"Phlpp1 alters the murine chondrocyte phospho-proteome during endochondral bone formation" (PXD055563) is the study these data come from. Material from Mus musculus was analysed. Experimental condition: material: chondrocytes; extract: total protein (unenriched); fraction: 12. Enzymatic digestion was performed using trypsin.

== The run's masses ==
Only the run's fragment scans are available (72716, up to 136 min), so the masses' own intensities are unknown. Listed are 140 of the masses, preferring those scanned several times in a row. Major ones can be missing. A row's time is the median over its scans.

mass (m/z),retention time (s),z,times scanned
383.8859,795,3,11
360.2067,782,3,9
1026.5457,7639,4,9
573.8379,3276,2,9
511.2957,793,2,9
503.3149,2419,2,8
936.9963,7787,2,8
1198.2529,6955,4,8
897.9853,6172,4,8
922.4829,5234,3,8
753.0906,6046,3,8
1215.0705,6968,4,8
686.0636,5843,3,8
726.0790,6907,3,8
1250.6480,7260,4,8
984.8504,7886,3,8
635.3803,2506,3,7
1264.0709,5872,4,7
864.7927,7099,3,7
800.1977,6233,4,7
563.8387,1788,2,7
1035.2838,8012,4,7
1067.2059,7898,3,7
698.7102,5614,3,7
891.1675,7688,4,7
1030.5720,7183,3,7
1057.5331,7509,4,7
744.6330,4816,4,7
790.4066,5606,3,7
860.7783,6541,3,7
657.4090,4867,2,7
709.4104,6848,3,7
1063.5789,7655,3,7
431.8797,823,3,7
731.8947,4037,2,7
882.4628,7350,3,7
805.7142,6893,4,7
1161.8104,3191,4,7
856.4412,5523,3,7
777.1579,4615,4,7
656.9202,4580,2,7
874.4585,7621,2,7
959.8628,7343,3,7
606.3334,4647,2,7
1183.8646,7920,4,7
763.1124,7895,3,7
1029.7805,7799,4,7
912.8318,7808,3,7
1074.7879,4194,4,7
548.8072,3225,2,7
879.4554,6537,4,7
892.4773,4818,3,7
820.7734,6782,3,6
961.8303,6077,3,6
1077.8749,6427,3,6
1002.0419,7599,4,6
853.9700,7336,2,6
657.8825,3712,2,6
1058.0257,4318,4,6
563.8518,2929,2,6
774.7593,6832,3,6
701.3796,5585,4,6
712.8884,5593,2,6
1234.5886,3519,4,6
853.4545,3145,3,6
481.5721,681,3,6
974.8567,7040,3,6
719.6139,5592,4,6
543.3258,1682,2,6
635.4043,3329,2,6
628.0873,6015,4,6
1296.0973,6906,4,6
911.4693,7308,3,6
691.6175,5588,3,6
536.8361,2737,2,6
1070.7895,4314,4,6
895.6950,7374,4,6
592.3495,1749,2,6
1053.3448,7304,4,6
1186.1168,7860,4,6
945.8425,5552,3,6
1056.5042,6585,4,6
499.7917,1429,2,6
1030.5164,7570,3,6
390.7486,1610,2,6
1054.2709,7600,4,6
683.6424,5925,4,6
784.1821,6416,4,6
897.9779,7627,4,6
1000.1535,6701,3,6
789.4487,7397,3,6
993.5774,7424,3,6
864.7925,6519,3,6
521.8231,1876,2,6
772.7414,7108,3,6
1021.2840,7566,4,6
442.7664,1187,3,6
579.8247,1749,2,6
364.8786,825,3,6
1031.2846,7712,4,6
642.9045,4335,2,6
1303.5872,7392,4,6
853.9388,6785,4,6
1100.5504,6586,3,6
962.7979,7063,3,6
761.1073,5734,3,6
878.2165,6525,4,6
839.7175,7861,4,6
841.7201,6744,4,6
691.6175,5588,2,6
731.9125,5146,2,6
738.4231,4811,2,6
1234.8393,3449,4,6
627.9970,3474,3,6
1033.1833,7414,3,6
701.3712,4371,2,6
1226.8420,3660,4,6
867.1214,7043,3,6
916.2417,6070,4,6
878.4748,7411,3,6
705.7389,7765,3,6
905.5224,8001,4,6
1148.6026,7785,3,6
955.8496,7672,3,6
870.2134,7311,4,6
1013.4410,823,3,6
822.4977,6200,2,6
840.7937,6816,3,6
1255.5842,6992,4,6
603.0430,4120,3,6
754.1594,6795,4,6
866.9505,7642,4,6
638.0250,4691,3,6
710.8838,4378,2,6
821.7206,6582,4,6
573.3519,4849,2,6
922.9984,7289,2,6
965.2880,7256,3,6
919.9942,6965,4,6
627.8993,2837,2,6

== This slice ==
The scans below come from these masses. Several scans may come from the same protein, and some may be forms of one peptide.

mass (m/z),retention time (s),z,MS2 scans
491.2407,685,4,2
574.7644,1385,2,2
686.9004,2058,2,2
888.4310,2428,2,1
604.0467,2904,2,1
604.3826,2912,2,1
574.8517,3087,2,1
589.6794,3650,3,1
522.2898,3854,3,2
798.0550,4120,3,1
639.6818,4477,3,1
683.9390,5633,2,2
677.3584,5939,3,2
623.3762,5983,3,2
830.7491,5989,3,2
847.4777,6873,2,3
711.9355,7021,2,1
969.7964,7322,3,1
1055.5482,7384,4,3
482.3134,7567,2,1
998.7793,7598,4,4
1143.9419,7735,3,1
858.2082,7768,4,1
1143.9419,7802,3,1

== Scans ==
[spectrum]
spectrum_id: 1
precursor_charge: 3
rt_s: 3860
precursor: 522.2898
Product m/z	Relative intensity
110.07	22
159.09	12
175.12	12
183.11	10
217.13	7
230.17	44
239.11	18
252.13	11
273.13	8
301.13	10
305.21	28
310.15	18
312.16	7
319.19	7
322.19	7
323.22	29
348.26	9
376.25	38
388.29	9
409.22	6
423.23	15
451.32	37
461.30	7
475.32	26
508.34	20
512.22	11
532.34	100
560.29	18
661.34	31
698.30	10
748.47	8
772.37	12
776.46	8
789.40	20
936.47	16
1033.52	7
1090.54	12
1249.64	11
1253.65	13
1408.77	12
What it could be:
- [TMTpro]-AVGPFQTHTFR (prob. 0.99)
From: Proteoglycan 4 (Prg4, Q9JM99)
Peak identities: 110.07 -> Imm-H | 175.12 -> y1 | 239.11 -> int TH | 305.21 -> tag ion | 322.19 -> y2 | 348.26 -> a1 | 376.25 -> b1 | 423.23 -> y3 | 475.32 -> b2 | 532.34 -> b3 | 560.29 -> y4 | 661.34 -> y5 | 748.47 -> a5 | 772.37 -> y6-NH3 | 776.46 -> b5 | 789.40 -> y6 | 936.47 -> y7 | 1033.52 -> y8 | 1090.54 -> y9

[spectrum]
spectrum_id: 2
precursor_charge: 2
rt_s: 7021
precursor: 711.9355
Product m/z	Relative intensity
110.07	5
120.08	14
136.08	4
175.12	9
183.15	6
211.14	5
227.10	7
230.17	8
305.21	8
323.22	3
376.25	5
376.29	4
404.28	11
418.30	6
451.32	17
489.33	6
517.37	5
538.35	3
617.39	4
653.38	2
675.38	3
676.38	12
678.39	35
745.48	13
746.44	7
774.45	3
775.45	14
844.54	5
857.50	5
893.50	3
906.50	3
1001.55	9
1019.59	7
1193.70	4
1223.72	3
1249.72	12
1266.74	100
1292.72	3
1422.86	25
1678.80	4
What it could be:
- [TMTpro]-VLLDVFTGVR (prob. 0.99)
From: DNA ligase 3 (Lig3, P97386)
Peak identities: 120.08 -> Imm-F | 175.12 -> y1 | 305.21 -> tag ion | 376.29 -> a1 | 404.28 -> b1 | 517.37 -> b2 | 678.39 -> y6 | 745.48 -> b4 | 844.54 -> b5 | 906.50 -> y8 | 1019.59 -> y9 | 1422.86 -> p
Further peaks fit a co-eluting peptide: [TMTpro]-AIQEFQTLFVDSK[TMTpro], charge 3, m/z 712.07; its peaks: 451.32 -> y1 | 489.33 -> b2 | 538.35 -> y2 | 617.39 -> b3 | 653.38 -> y3 | 746.44 -> b4 | 893.50 -> b5

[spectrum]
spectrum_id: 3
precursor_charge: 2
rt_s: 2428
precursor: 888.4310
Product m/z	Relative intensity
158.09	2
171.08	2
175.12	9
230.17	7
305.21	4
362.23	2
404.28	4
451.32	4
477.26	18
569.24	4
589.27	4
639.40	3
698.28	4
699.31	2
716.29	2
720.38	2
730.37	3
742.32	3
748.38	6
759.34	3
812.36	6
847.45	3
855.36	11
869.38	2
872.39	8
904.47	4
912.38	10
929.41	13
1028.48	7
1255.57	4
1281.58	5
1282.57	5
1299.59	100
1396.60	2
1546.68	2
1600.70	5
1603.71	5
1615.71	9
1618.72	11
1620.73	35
What it could be:
- [TMTpro]-GDP[Oxidation]GTVGP[Oxidation]P[Oxidation]GPMGER (prob. 0.70)
From: Collagen alpha-2(V) chain (Col5a2, Q3U962), if the peptide is right
Peak identities: 158.09 -> y1-NH3 | 171.08 -> int P[Oxidation]G | 175.12 -> y1 | 305.21 -> tag ion | 362.23 -> b1 | 477.26 -> b2 | 569.24 -> int P[Oxidation]P[Oxidation]GPMG | 589.27 -> y5 | 720.38 -> a5 | 730.37 -> b5-H2O | 742.32 -> y7-NH3 | 748.38 -> b5 | 759.34 -> y7 | 847.45 -> b6 | 855.36 -> y8-NH3 | 872.39 -> y8 | 904.47 -> b7 | 912.38 -> y9-NH3 | 929.41 -> y9 | 1028.48 -> y10 | 1281.58 -> y13-H2O | 1282.57 -> y13-NH3 | 1299.59 -> y13

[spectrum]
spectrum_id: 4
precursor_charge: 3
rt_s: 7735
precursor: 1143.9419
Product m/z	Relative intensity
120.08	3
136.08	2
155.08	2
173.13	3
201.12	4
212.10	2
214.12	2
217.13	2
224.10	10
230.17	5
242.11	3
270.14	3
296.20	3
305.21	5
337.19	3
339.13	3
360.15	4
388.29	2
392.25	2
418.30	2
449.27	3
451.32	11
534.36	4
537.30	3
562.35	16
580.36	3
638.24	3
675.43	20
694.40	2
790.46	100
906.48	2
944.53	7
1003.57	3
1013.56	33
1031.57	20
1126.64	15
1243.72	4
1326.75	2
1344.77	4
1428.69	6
What it could be:
- [TMTpro]-SGIIDPGSIVTVSVMLQPFDYDPNEK[TMTpro] (prob. 0.99)
From: Vesicle-associated membrane protein-associated protein A (Vapa, Q9WV55)
Peak identities: 120.08 -> Imm-F | 136.08 -> Imm-Y | 155.08 -> int PG | 173.13 -> int SI-CO | 201.12 -> int SI | 212.10 -> int PN | 224.10 -> int PGS-H2O | 242.11 -> int PGS | 305.21 -> tag ion | 360.15 -> int PFD | 392.25 -> b1 | 449.27 -> b2 | 451.32 -> y1 | 534.36 -> a3 | 562.35 -> b3 | 580.36 -> y2 | 638.24 -> int PFDYD | 675.43 -> b4 | 694.40 -> y3 | 790.46 -> b5 | 906.48 -> y5 | 944.53 -> b7 | 1003.57 -> a8 | 1013.56 -> b8-H2O | 1031.57 -> b8 | 1126.64 -> b9-H2O | 1243.72 -> b10 | 1326.75 -> b11-H2O | 1344.77 -> b11 | 1428.69 -> y9

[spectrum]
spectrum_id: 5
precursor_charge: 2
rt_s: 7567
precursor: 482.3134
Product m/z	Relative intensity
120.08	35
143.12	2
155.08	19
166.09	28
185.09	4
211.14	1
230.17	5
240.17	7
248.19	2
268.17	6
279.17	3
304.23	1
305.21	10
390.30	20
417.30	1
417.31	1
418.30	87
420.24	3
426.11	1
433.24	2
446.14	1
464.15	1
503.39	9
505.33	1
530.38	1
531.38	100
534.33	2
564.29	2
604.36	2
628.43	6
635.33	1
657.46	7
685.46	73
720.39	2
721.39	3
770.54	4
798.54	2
What it could be: unidentified

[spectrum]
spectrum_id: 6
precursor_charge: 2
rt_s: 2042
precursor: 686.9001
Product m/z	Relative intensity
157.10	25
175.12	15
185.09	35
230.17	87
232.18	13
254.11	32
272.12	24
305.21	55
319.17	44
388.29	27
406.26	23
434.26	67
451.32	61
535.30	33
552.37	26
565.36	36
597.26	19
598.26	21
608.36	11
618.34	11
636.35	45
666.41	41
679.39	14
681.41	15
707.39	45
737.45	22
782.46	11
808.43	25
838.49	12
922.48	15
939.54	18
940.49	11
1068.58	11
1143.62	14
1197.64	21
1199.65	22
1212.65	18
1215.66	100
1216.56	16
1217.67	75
What it could be:
- [TMTpro]-ETTATNK[TMTpro] (prob. 0.99)
From: Proteoglycan 4 (Prg4, Q9JM99)
Peak identities: 305.21 -> tag ion | 406.26 -> a1 | 434.26 -> b1 | 451.32 -> y1 | 535.30 -> b2 | 565.36 -> y2 | 608.36 -> a3 | 618.34 -> b3-H2O | 636.35 -> b3 | 666.41 -> y3 | 679.39 -> a4 | 707.39 -> b4 | 737.45 -> y4 | 808.43 -> b5 | 838.49 -> y5 | 922.48 -> b6 | 939.54 -> y6

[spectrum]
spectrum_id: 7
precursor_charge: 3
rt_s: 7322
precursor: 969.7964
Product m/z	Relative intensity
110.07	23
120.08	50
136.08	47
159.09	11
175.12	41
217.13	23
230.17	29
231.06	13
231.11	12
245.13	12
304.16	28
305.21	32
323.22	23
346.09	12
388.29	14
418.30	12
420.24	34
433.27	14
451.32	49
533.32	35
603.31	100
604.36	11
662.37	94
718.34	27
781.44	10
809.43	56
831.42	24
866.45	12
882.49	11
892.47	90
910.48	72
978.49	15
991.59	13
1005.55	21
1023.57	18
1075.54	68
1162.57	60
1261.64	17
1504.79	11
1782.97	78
What it could be:
- [TMTpro]-DLEFTIYDDDDVSPFLDGLEER (prob. 0.99)
From: Proteasome subunit alpha type-1 (Psma1, Q9R1P4)
Peak identities: 120.08 -> Imm-F | 136.08 -> Imm-Y | 175.12 -> y1 | 217.13 -> int PF-CO | 231.06 -> int DD | 245.13 -> int PF | 304.16 -> y2 | 305.21 -> tag ion | 346.09 -> int DDD | 420.24 -> b1 | 533.32 -> b2 | 603.31 -> y5 | 662.37 -> b3 | 718.34 -> y6 | 781.44 -> a4 | 809.43 -> b4 | 831.42 -> y7 | 882.49 -> a5 | 892.47 -> b5-H2O | 910.48 -> b5 | 978.49 -> y8 | 1005.55 -> b6-H2O | 1023.57 -> b6 | 1075.54 -> y9 | 1162.57 -> y10 | 1261.64 -> y11

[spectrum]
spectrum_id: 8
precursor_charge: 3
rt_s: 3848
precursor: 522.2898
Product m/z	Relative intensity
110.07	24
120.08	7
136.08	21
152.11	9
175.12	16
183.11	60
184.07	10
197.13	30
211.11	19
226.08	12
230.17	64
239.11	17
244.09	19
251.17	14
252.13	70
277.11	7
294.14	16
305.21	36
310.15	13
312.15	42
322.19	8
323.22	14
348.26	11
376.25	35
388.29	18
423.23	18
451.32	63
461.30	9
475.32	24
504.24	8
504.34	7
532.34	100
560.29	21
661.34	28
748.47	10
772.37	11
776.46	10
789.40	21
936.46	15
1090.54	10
The same precursor as scan 1 and at about the same time. Shared peaks include scan 1's y1, y2, y3, y4, y5, y6, y7 and y9.
What it could be:
- [TMTpro]-AVGPFQTHTFR (prob. 0.99)
From: Proteoglycan 4 (Prg4, Q9JM99)
Peak identities: 110.07 -> Imm-H | 120.08 -> Imm-F | 175.12 -> y1 | 305.21 -> tag ion | 322.19 -> y2 | 348.26 -> a1 | 376.25 -> b1 | 423.23 -> y3 | 475.32 -> b2 | 504.34 -> a3 | 532.34 -> b3 | 560.29 -> y4 | 661.34 -> y5 | 748.47 -> a5 | 772.37 -> y6-NH3 | 776.46 -> b5 | 789.40 -> y6 | 936.46 -> y7 | 1090.54 -> y9

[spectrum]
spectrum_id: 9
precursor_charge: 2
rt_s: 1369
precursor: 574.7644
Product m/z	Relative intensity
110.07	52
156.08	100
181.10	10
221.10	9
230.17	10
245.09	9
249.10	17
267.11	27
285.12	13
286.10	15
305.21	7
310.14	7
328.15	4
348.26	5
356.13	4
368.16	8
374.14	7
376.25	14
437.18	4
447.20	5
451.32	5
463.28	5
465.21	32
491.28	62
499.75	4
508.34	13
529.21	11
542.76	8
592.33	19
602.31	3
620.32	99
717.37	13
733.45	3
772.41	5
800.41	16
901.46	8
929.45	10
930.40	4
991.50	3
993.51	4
What it could be:
- [TMTpro]-ADEPM[Oxidation]EH (prob. 0.99)
From: Proteasome subunit alpha type-1 (Psma1, Q9R1P4)
Peak identities: 110.07 -> Imm-H | 156.08 -> y1 | 245.09 -> int PM[Oxidation] | 267.11 -> y2-H2O | 285.12 -> y2 | 305.21 -> tag ion | 348.26 -> a1 | 368.16 -> y3-CH4SO | 374.14 -> int EPM[Oxidation] | 376.25 -> b1 | 463.28 -> a2 | 465.21 -> y4-CH4SO | 491.28 -> b2 | 529.21 -> y4 | 542.76 -> p-CH4SO 2+ | 592.33 -> a3 | 602.31 -> b3-H2O | 620.32 -> b3 | 717.37 -> b4 | 800.41 -> b5-CH4SO | 929.45 -> b6-CH4SO

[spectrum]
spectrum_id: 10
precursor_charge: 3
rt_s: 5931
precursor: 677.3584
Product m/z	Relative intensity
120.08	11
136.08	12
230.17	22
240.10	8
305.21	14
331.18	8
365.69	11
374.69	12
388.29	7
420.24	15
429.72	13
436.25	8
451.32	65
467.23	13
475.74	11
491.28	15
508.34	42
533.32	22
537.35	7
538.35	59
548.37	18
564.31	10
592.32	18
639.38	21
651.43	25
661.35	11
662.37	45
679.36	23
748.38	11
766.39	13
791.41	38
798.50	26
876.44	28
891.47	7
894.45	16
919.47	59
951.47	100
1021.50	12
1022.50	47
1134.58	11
What it could be:
- [TMTpro]-DLEEQIETEMGK[TMTpro] (prob. 0.99)
From: Coiled-coil domain-containing protein 22 (Ccdc22, Q9JIG7)
Peak identities: 305.21 -> tag ion | 420.24 -> b1 | 451.32 -> y1 | 508.34 -> y2 | 533.32 -> b2 | 639.38 -> y3 | 662.37 -> b3 | 791.41 -> b4 | 891.47 -> a5 | 919.47 -> b5
Further peaks fit a co-eluting peptide: [TMTpro]-ADTSSQGALVFLSK[TMTpro], charge 3, m/z 678.06; its peaks: 491.28 -> b2 | 538.35 -> y2 | 592.32 -> b3 | 651.43 -> y3 | 679.36 -> b4 | 766.39 -> b5 | 798.50 -> y4 | 894.45 -> b6 | 951.47 -> b7 | 1022.50 -> b8

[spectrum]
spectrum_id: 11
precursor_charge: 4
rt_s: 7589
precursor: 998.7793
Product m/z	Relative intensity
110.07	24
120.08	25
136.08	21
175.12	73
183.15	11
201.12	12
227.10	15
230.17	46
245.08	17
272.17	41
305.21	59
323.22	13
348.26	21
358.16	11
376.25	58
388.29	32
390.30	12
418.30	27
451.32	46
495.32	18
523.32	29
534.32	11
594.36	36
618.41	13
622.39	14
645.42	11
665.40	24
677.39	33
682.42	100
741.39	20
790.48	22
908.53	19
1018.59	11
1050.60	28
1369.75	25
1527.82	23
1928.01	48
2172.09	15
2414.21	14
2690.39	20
What it could be:
- [TMTpro]-AFAM[Oxidation]IIDK[TMTpro]LEEDISSSM[Oxidation]TNSTAASRPPVTLR (prob. 0.90)
From: Poly(rC)-binding protein 2 (Pcbp2, Q61990)
Peak identities: 120.08 -> Imm-F | 175.12 -> y1 | 201.12 -> int IS | 245.08 -> int ED | 305.21 -> tag ion | 348.26 -> a1 | 358.16 -> int EDI | 376.25 -> b1 | 495.32 -> a2 | 523.32 -> b2 | 534.32 -> y10 2+ | 594.36 -> b3 | 665.40 -> y6-NH3 | 677.39 -> b4-CH4SO | 682.42 -> y6 | 741.39 -> b4 | 790.48 -> b5-CH4SO | 908.53 -> y8-NH3 | 1018.59 -> b7-CH4SO | 1050.60 -> y10-NH3 | 1369.75 -> y13 | 1928.01 -> y19-CH4SO | 2172.09 -> y21-CH4SO | 2414.21 -> y23-CH4SO

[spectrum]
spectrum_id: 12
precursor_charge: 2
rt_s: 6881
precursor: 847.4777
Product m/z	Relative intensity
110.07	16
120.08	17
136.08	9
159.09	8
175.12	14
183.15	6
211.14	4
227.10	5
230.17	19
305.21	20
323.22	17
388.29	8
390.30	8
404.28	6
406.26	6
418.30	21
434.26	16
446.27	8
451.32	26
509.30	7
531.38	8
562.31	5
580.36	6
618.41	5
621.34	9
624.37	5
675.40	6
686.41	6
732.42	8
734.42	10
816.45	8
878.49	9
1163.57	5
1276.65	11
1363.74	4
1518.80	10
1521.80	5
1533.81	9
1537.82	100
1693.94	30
What it could be:
- [TMTpro]-LLSMELQEALSR (prob. 0.99)
From: Protein canopy homolog 4 (Cnpy4, Q8BQ47)
Peak identities: 175.12 -> y1 | 305.21 -> tag ion | 390.30 -> a1 | 418.30 -> b1 | 446.27 -> y4 | 531.38 -> b2 | 618.41 -> b3 | 816.45 -> y7 | 878.49 -> b5 | 1163.57 -> y10 | 1276.65 -> y11 | 1693.94 -> p

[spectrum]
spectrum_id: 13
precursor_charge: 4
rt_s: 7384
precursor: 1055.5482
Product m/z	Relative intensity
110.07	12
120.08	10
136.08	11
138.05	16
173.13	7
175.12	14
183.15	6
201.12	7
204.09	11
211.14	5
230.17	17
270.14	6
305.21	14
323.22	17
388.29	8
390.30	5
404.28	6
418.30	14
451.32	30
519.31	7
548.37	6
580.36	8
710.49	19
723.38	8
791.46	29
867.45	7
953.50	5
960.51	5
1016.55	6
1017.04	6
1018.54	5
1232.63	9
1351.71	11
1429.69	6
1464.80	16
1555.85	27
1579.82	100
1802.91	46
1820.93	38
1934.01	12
Compared with scan 4, the neutral mass is about 789.36 Da heavier. The peaks in common include that scan's y1 and y2. Moved by the same mass: that scan's b3 to 1351.71 (b9 here), b4 to 1464.80 (b10 here), b5 to 1579.82 (b11 here), b8 to 1820.93 (b14 here).
What it could be:
- [TMTpro]-YC[Carbamidomethyl]VRPNSGIIDPGSIVTVSVMLQPFDYDPNEK[TMTpro] (prob. 0.90)
From: Vesicle-associated membrane protein-associated protein A (Vapa, Q9WV55)
Peak identities: 120.08 -> Imm-F | 136.08 -> Imm-Y | 173.13 -> int SI-CO | 201.12 -> int SI | 305.21 -> tag ion | 451.32 -> y1 | 580.36 -> y2 | 791.46 -> y4 | 867.45 -> b13 2+ | 1017.04 -> b16 2+ | 1351.71 -> b9 | 1464.80 -> b10 | 1579.82 -> b11 | 1802.91 -> b14-H2O | 1820.93 -> b14 | 1934.01 -> b15

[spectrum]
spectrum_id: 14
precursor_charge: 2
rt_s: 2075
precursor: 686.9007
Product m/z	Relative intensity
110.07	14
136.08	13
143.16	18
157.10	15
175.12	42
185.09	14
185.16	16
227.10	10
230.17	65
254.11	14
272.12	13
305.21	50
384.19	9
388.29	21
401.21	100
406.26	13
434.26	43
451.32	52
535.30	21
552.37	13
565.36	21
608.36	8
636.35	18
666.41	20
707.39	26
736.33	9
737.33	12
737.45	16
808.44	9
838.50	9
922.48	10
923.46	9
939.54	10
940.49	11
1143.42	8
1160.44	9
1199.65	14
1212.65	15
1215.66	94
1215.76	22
The same precursor as scan 6. Recurring here: that scan's b5, b6, y1, y2, y3, y4, y5 and y6.
What it could be:
- [TMTpro]-ETTATNK[TMTpro] (prob. 0.99)
From: Proteoglycan 4 (Prg4, Q9JM99)
Peak identities: 305.21 -> tag ion | 406.26 -> a1 | 434.26 -> b1 | 451.32 -> y1 | 535.30 -> b2 | 565.36 -> y2 | 608.36 -> a3 | 636.35 -> b3 | 666.41 -> y3 | 707.39 -> b4 | 737.45 -> y4 | 808.44 -> b5 | 838.50 -> y5 | 922.48 -> b6 | 939.54 -> y6

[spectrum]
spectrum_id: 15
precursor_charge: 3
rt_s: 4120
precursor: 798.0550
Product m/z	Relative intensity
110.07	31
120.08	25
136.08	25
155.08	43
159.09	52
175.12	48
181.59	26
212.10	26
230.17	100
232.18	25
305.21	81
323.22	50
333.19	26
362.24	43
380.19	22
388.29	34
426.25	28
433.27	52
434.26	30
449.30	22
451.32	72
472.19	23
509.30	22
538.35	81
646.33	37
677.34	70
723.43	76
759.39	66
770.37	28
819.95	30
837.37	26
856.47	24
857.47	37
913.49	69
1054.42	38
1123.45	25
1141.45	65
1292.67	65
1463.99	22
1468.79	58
What it could be:
- [TMTpro]-QEDC[Carbamidomethyl]C[Carbamidomethyl]GSIGTAWGQSK[TMTpro] (prob. 0.99)
From: Latent-transforming growth factor beta-binding protein 3 (Ltbp3, Q61810)
Peak identities: 159.09 -> Imm-W | 305.21 -> tag ion | 433.27 -> b1 | 451.32 -> y1 | 538.35 -> y2 | 677.34 -> b3 | 723.43 -> y4 | 837.37 -> b4 | 1054.42 -> b6 | 1123.45 -> b7-H2O | 1141.45 -> b7

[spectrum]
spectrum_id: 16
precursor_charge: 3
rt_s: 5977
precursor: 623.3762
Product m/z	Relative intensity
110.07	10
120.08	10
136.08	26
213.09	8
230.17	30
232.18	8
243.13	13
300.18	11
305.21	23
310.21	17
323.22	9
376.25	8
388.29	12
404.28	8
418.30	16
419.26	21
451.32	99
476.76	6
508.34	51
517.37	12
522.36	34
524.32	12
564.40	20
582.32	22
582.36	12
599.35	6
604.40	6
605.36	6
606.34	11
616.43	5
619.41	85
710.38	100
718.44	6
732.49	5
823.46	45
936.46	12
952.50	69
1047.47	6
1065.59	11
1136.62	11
What it could be:
- [TMTpro]-NYQLELALPAK[TMTpro] (prob. 0.99)
From: Antiviral innate immune response receptor RIG-I (Rigi, Q6Q899)
Peak identities: 136.08 -> Imm-Y | 243.13 -> int LE | 305.21 -> tag ion | 310.21 -> y3 2+ | 419.26 -> b1 | 451.32 -> y1 | 522.36 -> y2 | 582.32 -> b2 | 619.41 -> y3 | 710.38 -> b3 | 732.49 -> y4 | 823.46 -> b4 | 952.50 -> b5 | 1065.59 -> b6 | 1136.62 -> b7

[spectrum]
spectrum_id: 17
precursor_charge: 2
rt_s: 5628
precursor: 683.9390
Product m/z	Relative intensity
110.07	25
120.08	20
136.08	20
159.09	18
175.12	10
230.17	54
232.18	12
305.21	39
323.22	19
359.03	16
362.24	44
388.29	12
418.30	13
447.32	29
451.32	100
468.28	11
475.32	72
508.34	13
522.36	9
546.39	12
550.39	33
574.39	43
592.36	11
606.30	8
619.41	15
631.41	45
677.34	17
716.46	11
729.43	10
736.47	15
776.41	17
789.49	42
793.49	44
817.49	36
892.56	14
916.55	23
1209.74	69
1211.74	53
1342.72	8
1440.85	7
What it could be:
- [TMTpro]-GLVGWVK[TMTpro] (prob. 0.99)
From: Acylphosphatase-2 (Acyp2, P56375)
Peak identities: 159.09 -> Imm-W | 305.21 -> tag ion | 362.24 -> b1 | 447.32 -> a2 | 451.32 -> y1 | 475.32 -> b2 | 546.39 -> a3 | 550.39 -> y2 | 574.39 -> b3 | 631.41 -> b4 | 736.47 -> y3 | 789.49 -> a5 | 793.49 -> y4 | 817.49 -> b5 | 892.56 -> y5 | 916.55 -> b6

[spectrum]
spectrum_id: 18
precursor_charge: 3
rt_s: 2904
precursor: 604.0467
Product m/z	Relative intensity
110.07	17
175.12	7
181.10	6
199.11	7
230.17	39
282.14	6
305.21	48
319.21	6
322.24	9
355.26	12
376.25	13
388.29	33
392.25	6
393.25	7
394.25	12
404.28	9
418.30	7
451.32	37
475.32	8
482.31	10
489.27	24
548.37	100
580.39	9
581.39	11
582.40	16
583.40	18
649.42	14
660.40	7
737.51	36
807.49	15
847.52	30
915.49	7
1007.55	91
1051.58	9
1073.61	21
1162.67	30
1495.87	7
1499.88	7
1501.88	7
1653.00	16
What it could be:
- [TMTpro]-K[TMTpro]PEPTTPK[TMTpro] (prob. 0.99)
From: Proteoglycan 4 (Prg4, Q9JM99)
Peak identities: 305.21 -> tag ion | 451.32 -> y1 | 482.31 -> b3 2+ | 548.37 -> y2 | 649.42 -> y3 | 737.51 -> b1 | 847.52 -> y5 | 1073.61 -> y7

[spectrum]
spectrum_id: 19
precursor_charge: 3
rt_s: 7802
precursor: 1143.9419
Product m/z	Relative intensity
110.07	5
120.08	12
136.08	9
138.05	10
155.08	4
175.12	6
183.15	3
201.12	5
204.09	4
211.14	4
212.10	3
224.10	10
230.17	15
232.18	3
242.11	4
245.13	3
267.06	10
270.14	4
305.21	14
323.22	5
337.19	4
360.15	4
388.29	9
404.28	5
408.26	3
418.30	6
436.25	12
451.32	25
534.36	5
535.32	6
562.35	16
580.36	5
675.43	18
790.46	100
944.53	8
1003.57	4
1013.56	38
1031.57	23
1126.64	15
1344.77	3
Same precursor as scan 4. Recurring here: scan 4's b3, b4, b5, b7, b8, b11, y1 and y2.
What it could be:
- [TMTpro]-SGIIDPGSIVTVSVMLQPFDYDPNEK[TMTpro] (prob. 0.90)
From: Vesicle-associated membrane protein-associated protein A (Vapa, Q9WV55)
Peak identities: 120.08 -> Imm-F | 136.08 -> Imm-Y | 155.08 -> int PG | 201.12 -> int SI | 212.10 -> int PN | 224.10 -> int PGS-H2O | 242.11 -> int PGS | 245.13 -> int PF | 305.21 -> tag ion | 360.15 -> int PFD | 451.32 -> y1 | 534.36 -> a3 | 562.35 -> b3 | 580.36 -> y2 | 675.43 -> b4 | 790.46 -> b5 | 944.53 -> b7 | 1003.57 -> a8 | 1013.56 -> b8-H2O | 1031.57 -> b8 | 1126.64 -> b9-H2O | 1344.77 -> b11

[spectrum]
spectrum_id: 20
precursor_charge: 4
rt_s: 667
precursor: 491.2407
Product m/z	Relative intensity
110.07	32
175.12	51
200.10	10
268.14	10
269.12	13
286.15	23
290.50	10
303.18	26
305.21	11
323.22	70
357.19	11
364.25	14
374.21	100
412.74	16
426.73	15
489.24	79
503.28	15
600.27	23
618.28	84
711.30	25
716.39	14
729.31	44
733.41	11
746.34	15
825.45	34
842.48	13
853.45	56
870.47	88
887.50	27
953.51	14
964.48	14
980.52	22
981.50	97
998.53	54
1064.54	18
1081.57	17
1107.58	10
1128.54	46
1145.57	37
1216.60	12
What it could be:
- [TMTpro]-QSVNHQM[Oxidation]AQEDAQR (prob. 0.99)
From: Annexin A7 (Anxa7, Q07076)
Peak identities: 110.07 -> Imm-H | 175.12 -> y1 | 200.10 -> int AQ | 286.15 -> y2-NH3 | 303.18 -> y2 | 305.21 -> tag ion | 357.19 -> y3-NH3 | 374.21 -> y3 | 426.73 -> b5-H2O 2+ | 489.24 -> y4 | 503.28 -> b2-NH3 | 600.27 -> y5-H2O | 618.28 -> y5 | 716.39 -> b4-NH3 | 729.31 -> y6-NH3 | 733.41 -> b4 | 746.34 -> y6 | 842.48 -> a5 | 853.45 -> b5-NH3 | 870.47 -> b5 | 980.52 -> b6-H2O | 981.50 -> b6-NH3 | 998.53 -> b6 | 1081.57 -> b7-CH4SO | 1128.54 -> b7-NH3 | 1145.57 -> b7 | 1216.60 -> b8

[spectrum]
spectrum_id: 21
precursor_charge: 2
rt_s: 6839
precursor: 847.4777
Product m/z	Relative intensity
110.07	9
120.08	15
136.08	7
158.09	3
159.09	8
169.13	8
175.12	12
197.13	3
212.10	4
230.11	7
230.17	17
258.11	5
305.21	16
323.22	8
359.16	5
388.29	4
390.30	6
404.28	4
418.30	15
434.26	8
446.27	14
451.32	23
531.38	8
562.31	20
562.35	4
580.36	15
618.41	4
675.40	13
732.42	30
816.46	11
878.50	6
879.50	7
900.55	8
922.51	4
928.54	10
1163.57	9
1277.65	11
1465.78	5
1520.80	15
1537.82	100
Same precursor as scan 12. Shared peaks include scan 12's b1, b2, b3, b5, y1, y4, y7 and y10.
What it could be:
- [TMTpro]-LLSMELQEALSR (prob. 0.99)
From: Protein canopy homolog 4 (Cnpy4, Q8BQ47)
Peak identities: 158.09 -> y1-NH3 | 175.12 -> y1 | 305.21 -> tag ion | 390.30 -> a1 | 418.30 -> b1 | 446.27 -> y4 | 531.38 -> b2 | 618.41 -> b3 | 816.46 -> y7 | 878.50 -> b5 | 879.50 -> b5 13C | 1163.57 -> y10
Further peaks fit a co-eluting peptide: [TMTpro]-EQLGPVTQEFWDNLEK[TMTpro], charge 3, m/z 847.79; its peaks: 451.32 -> y1 | 562.31 -> b2 | 580.36 -> y2 | 675.40 -> b3 | 732.42 -> b4 | 922.51 -> y5 | 928.54 -> b6

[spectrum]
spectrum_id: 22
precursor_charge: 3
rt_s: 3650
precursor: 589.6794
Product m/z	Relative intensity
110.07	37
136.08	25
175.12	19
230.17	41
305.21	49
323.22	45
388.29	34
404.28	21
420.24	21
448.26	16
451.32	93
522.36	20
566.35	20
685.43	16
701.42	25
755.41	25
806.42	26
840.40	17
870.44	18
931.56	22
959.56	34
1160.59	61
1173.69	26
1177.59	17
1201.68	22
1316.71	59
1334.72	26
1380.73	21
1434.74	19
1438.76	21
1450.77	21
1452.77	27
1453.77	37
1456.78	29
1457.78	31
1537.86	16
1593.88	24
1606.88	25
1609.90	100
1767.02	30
What it could be:
- [TMTpro]-RLQQELEDK[TMTpro] (prob. 0.90)
From: Unconventional myosin-XVIIIa (Myo18a, Q9JMH9)
Peak identities: 305.21 -> tag ion | 451.32 -> y1 | 566.35 -> y2 | 685.43 -> b3-NH3 | 931.56 -> a5 | 959.56 -> b5 | 1173.69 -> a7 | 1201.68 -> b7 | 1316.71 -> b8 | 1767.02 -> p

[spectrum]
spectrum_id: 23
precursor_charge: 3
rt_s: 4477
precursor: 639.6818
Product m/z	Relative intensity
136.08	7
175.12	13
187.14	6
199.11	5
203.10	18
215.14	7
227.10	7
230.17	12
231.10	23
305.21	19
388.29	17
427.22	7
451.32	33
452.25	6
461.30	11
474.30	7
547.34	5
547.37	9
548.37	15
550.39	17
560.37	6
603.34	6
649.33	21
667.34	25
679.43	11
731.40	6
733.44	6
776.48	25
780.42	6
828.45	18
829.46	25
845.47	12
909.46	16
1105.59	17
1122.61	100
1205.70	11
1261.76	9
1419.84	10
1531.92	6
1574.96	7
What it could be:
- [TMTpro]-M[Oxidation]NTLEMTPEVK[TMTpro] (prob. 0.99)
From: Heme oxygenase 1 (Hmox1, P14901)
Peak identities: 305.21 -> tag ion | 427.22 -> int TPEV | 451.32 -> y1 | 452.25 -> b1 | 550.39 -> y2 | 603.34 -> b3-CH4SO | 649.33 -> b3-H2O | 667.34 -> b3 | 679.43 -> y3 | 776.48 -> y4 | 780.42 -> b4 | 845.47 -> b5-CH4SO | 909.46 -> b5

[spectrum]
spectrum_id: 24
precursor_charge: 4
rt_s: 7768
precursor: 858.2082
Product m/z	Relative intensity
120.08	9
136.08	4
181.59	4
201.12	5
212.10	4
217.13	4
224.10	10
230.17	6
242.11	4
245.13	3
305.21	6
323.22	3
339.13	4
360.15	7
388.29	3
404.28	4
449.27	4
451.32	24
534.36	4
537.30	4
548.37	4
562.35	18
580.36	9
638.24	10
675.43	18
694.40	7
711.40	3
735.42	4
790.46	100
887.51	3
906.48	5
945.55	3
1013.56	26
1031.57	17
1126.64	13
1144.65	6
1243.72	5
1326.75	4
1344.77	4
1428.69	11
Same neutral mass as scan 4, at another charge. Shared peaks include that scan's b8, b10, b11, y1, y2, y3, y5 and y9.
What it could be:
- [TMTpro]-SGIIDPGSIVTVSVMLQPFDYDPNEK[TMTpro] (prob. 0.99)
From: Vesicle-associated membrane protein-associated protein A (Vapa, Q9WV55)
Peak identities: 120.08 -> Imm-F | 136.08 -> Imm-Y | 201.12 -> int SI | 212.10 -> int PN | 217.13 -> int PF-CO | 224.10 -> int PGS-H2O | 242.11 -> int PGS | 245.13 -> int PF | 305.21 -> tag ion | 360.15 -> int PFD | 449.27 -> b2 | 451.32 -> y1 | 534.36 -> a3 | 562.35 -> b3 | 580.36 -> y2 | 638.24 -> int PFDYD | 675.43 -> b4 | 694.40 -> y3 | 790.46 -> b5 | 887.51 -> b6 | 906.48 -> y5 | 1013.56 -> b8-H2O | 1031.57 -> b8 | 1126.64 -> b9-H2O | 1144.65 -> b9 | 1243.72 -> b10 | 1326.75 -> b11-H2O | 1344.77 -> b11 | 1428.69 -> y9

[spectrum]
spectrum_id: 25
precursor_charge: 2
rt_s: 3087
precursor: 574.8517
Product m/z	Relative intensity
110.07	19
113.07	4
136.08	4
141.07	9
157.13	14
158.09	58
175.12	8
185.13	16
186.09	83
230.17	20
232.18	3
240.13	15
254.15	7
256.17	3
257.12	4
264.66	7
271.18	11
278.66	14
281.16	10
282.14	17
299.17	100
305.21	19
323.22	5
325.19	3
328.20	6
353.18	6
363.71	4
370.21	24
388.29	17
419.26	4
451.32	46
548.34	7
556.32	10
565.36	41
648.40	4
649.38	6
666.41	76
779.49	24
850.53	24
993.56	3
What it could be:
- NAIAITNK[TMTpro] (prob. 0.99)
From: Stromal membrane-associated protein 1 (Smap1, Q91VZ6)
Peak identities: 157.13 -> int AI-CO | 158.09 -> a2 | 185.13 -> int AI | 186.09 -> b2 | 256.17 -> int AIA | 271.18 -> a3 | 281.16 -> b3-H2O | 282.14 -> b3-NH3 | 299.17 -> b3 | 305.21 -> tag ion | 353.18 -> b4-NH3 | 370.21 -> b4 | 451.32 -> y1 | 548.34 -> y2-NH3 | 565.36 -> y2 | 648.40 -> y3-H2O | 649.38 -> y3-NH3 | 666.41 -> y3 | 779.49 -> y4 | 850.53 -> y5

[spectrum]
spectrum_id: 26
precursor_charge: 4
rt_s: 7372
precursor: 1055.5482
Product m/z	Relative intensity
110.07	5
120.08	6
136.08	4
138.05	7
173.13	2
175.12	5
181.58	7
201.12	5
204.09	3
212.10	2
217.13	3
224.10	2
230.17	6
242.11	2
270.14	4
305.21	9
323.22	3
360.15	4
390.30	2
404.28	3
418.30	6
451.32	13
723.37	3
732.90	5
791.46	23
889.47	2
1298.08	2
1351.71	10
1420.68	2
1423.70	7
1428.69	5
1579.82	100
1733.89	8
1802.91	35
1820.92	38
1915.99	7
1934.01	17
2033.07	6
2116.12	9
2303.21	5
The same precursor as scan 13 and at about the same time. Recurring here: that scan's b9, b11, b14, b15, y1 and y4.
What it could be:
- [TMTpro]-YC[Carbamidomethyl]VRPNSGIIDPGSIVTVSVMLQPFDYDPNEK[TMTpro] (prob. 0.90)
From: Vesicle-associated membrane protein-associated protein A (Vapa, Q9WV55)
Peak identities: 120.08 -> Imm-F | 136.08 -> Imm-Y | 173.13 -> int SI-CO | 201.12 -> int SI | 212.10 -> int PN | 224.10 -> int PGS-H2O | 242.11 -> int PGS | 305.21 -> tag ion | 360.15 -> int PFD | 451.32 -> y1 | 732.90 -> b10 2+ | 791.46 -> y4 | 1351.71 -> b9 | 1428.69 -> y9 | 1579.82 -> b11 | 1733.89 -> b13 | 1802.91 -> b14-H2O | 1820.92 -> b14 | 1915.99 -> b15-H2O | 1934.01 -> b15 | 2033.07 -> b16 | 2116.12 -> b17-H2O | 2303.21 -> b19-NH3

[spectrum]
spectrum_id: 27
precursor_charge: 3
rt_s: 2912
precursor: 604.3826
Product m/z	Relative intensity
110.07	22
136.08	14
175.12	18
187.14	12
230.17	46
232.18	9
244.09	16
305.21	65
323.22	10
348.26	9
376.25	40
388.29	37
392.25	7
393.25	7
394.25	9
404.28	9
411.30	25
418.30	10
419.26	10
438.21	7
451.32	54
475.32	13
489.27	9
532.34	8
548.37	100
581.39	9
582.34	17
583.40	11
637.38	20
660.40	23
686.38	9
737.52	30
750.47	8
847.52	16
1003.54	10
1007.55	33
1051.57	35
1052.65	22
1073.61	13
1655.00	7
What it could be:
- [TMTpro]-K[TMTpro]PEPTTPK[TMTpro] selected as M+1 (prob. 0.99)
From: Proteoglycan 4 (Prg4, Q9JM99)
Peak identities: 305.21 -> tag ion | 451.32 -> y1 | 548.37 -> y2 | 737.52 -> b1 | 750.47 -> y4 | 847.52 -> y5 | 1073.61 -> y7

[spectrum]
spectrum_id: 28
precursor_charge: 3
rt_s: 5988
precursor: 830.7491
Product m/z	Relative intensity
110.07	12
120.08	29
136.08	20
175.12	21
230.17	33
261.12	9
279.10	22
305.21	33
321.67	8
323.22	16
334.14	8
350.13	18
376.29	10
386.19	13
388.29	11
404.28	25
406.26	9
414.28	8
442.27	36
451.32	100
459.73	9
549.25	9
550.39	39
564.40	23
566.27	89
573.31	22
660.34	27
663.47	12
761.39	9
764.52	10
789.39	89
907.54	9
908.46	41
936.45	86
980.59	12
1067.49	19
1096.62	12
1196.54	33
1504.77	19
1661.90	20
What it could be:
- [TMTpro]-HMSEFMEC[Carbamidomethyl]NLDELVK[TMTpro] (prob. 0.99)
From: Proteasome subunit alpha type-1 (Psma1, Q9R1P4)
Peak identities: 110.07 -> Imm-H | 120.08 -> Imm-F | 305.21 -> tag ion | 321.67 -> b3-H2O 2+ | 386.19 -> b4-H2O 2+ | 414.28 -> a1 | 442.27 -> b1 | 451.32 -> y1 | 459.73 -> b5-H2O 2+ | 550.39 -> y2 | 573.31 -> b2 | 660.34 -> b3 | 663.47 -> y3 | 761.39 -> a4 | 789.39 -> b4 | 907.54 -> y5 | 908.46 -> a5 | 936.45 -> b5 | 1067.49 -> b6 | 1196.54 -> b7

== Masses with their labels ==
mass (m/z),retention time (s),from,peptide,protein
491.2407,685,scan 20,[TMTpro]-QSVNHQM[Oxidation]AQEDAQR,Anxa7
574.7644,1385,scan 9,[TMTpro]-ADEPM[Oxidation]EH,Psma1
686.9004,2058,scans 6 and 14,[TMTpro]-ETTATNK[TMTpro],Prg4
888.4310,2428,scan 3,[TMTpro]-GDP[Oxidation]GTVGP[Oxidation]P[Oxidation]GPMGER (uncertain),"Col5a2, if the peptide is right"
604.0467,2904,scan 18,[TMTpro]-K[TMTpro]PEPTTPK[TMTpro],Prg4
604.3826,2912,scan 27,[TMTpro]-K[TMTpro]PEPTTPK[TMTpro] selected as M+1,Prg4
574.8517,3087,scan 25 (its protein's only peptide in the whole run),NAIAITNK[TMTpro],Smap1 (rests on one peptide)
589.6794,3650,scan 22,[TMTpro]-RLQQELEDK[TMTpro],Myo18a
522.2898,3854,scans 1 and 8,[TMTpro]-AVGPFQTHTFR,Prg4
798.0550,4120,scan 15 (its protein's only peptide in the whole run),[TMTpro]-QEDC[Carbamidomethyl]C[Carbamidomethyl]GSIGTAWGQSK[TMTpro],Ltbp3 (rests on one peptide)
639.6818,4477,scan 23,[TMTpro]-M[Oxidation]NTLEMTPEVK[TMTpro],Hmox1
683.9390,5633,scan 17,[TMTpro]-GLVGWVK[TMTpro],Acyp2
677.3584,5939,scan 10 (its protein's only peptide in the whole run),[TMTpro]-DLEEQIETEMGK[TMTpro],Ccdc22 (rests on one peptide)
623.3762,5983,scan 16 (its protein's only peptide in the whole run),[TMTpro]-NYQLELALPAK[TMTpro],Rigi (rests on one peptide)
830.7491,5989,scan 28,[TMTpro]-HMSEFMEC[Carbamidomethyl]NLDELVK[TMTpro],Psma1
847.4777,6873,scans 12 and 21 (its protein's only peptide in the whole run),[TMTpro]-LLSMELQEALSR,Cnpy4 (rests on one peptide)
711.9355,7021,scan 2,[TMTpro]-VLLDVFTGVR,Lig3
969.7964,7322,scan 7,[TMTpro]-DLEFTIYDDDDVSPFLDGLEER,Psma1
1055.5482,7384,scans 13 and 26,[TMTpro]-YC[Carbamidomethyl]VRPNSGIIDPGSIVTVSVMLQPFDYDPNEK[TMTpro],Vapa
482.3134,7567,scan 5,not assigned,-
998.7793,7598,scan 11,[TMTpro]-AFAM[Oxidation]IIDK[TMTpro]LEEDISSSM[Oxidation]TNSTAASRPPVTLR,Pcbp2
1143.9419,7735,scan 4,[TMTpro]-SGIIDPGSIVTVSVMLQPFDYDPNEK[TMTpro],Vapa
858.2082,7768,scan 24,[TMTpro]-SGIIDPGSIVTVSVMLQPFDYDPNEK[TMTpro],Vapa
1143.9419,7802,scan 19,[TMTpro]-SGIIDPGSIVTVSVMLQPFDYDPNEK[TMTpro],Vapa

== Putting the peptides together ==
- Scans 1, 6, 8, 14, 18 and 27: 3 peptides of Proteoglycan 4 (Prg4, Q9JM99). These scans cover residues 285-291, 412-419 and 956-966 of its 1054 residues.
- Scans 4, 13, 19, 24 and 26: 2 peptides of Vesicle-associated membrane protein-associated protein A (Vapa, Q9WV55). These scans cover residues 59-90 of its 249 residues.
- Scans 7, 9 and 28: 3 peptides of Proteasome subunit alpha type-1 (Psma1, Q9R1P4). These scans cover residues 175-189, 218-239 and 257-263 of its 263 residues.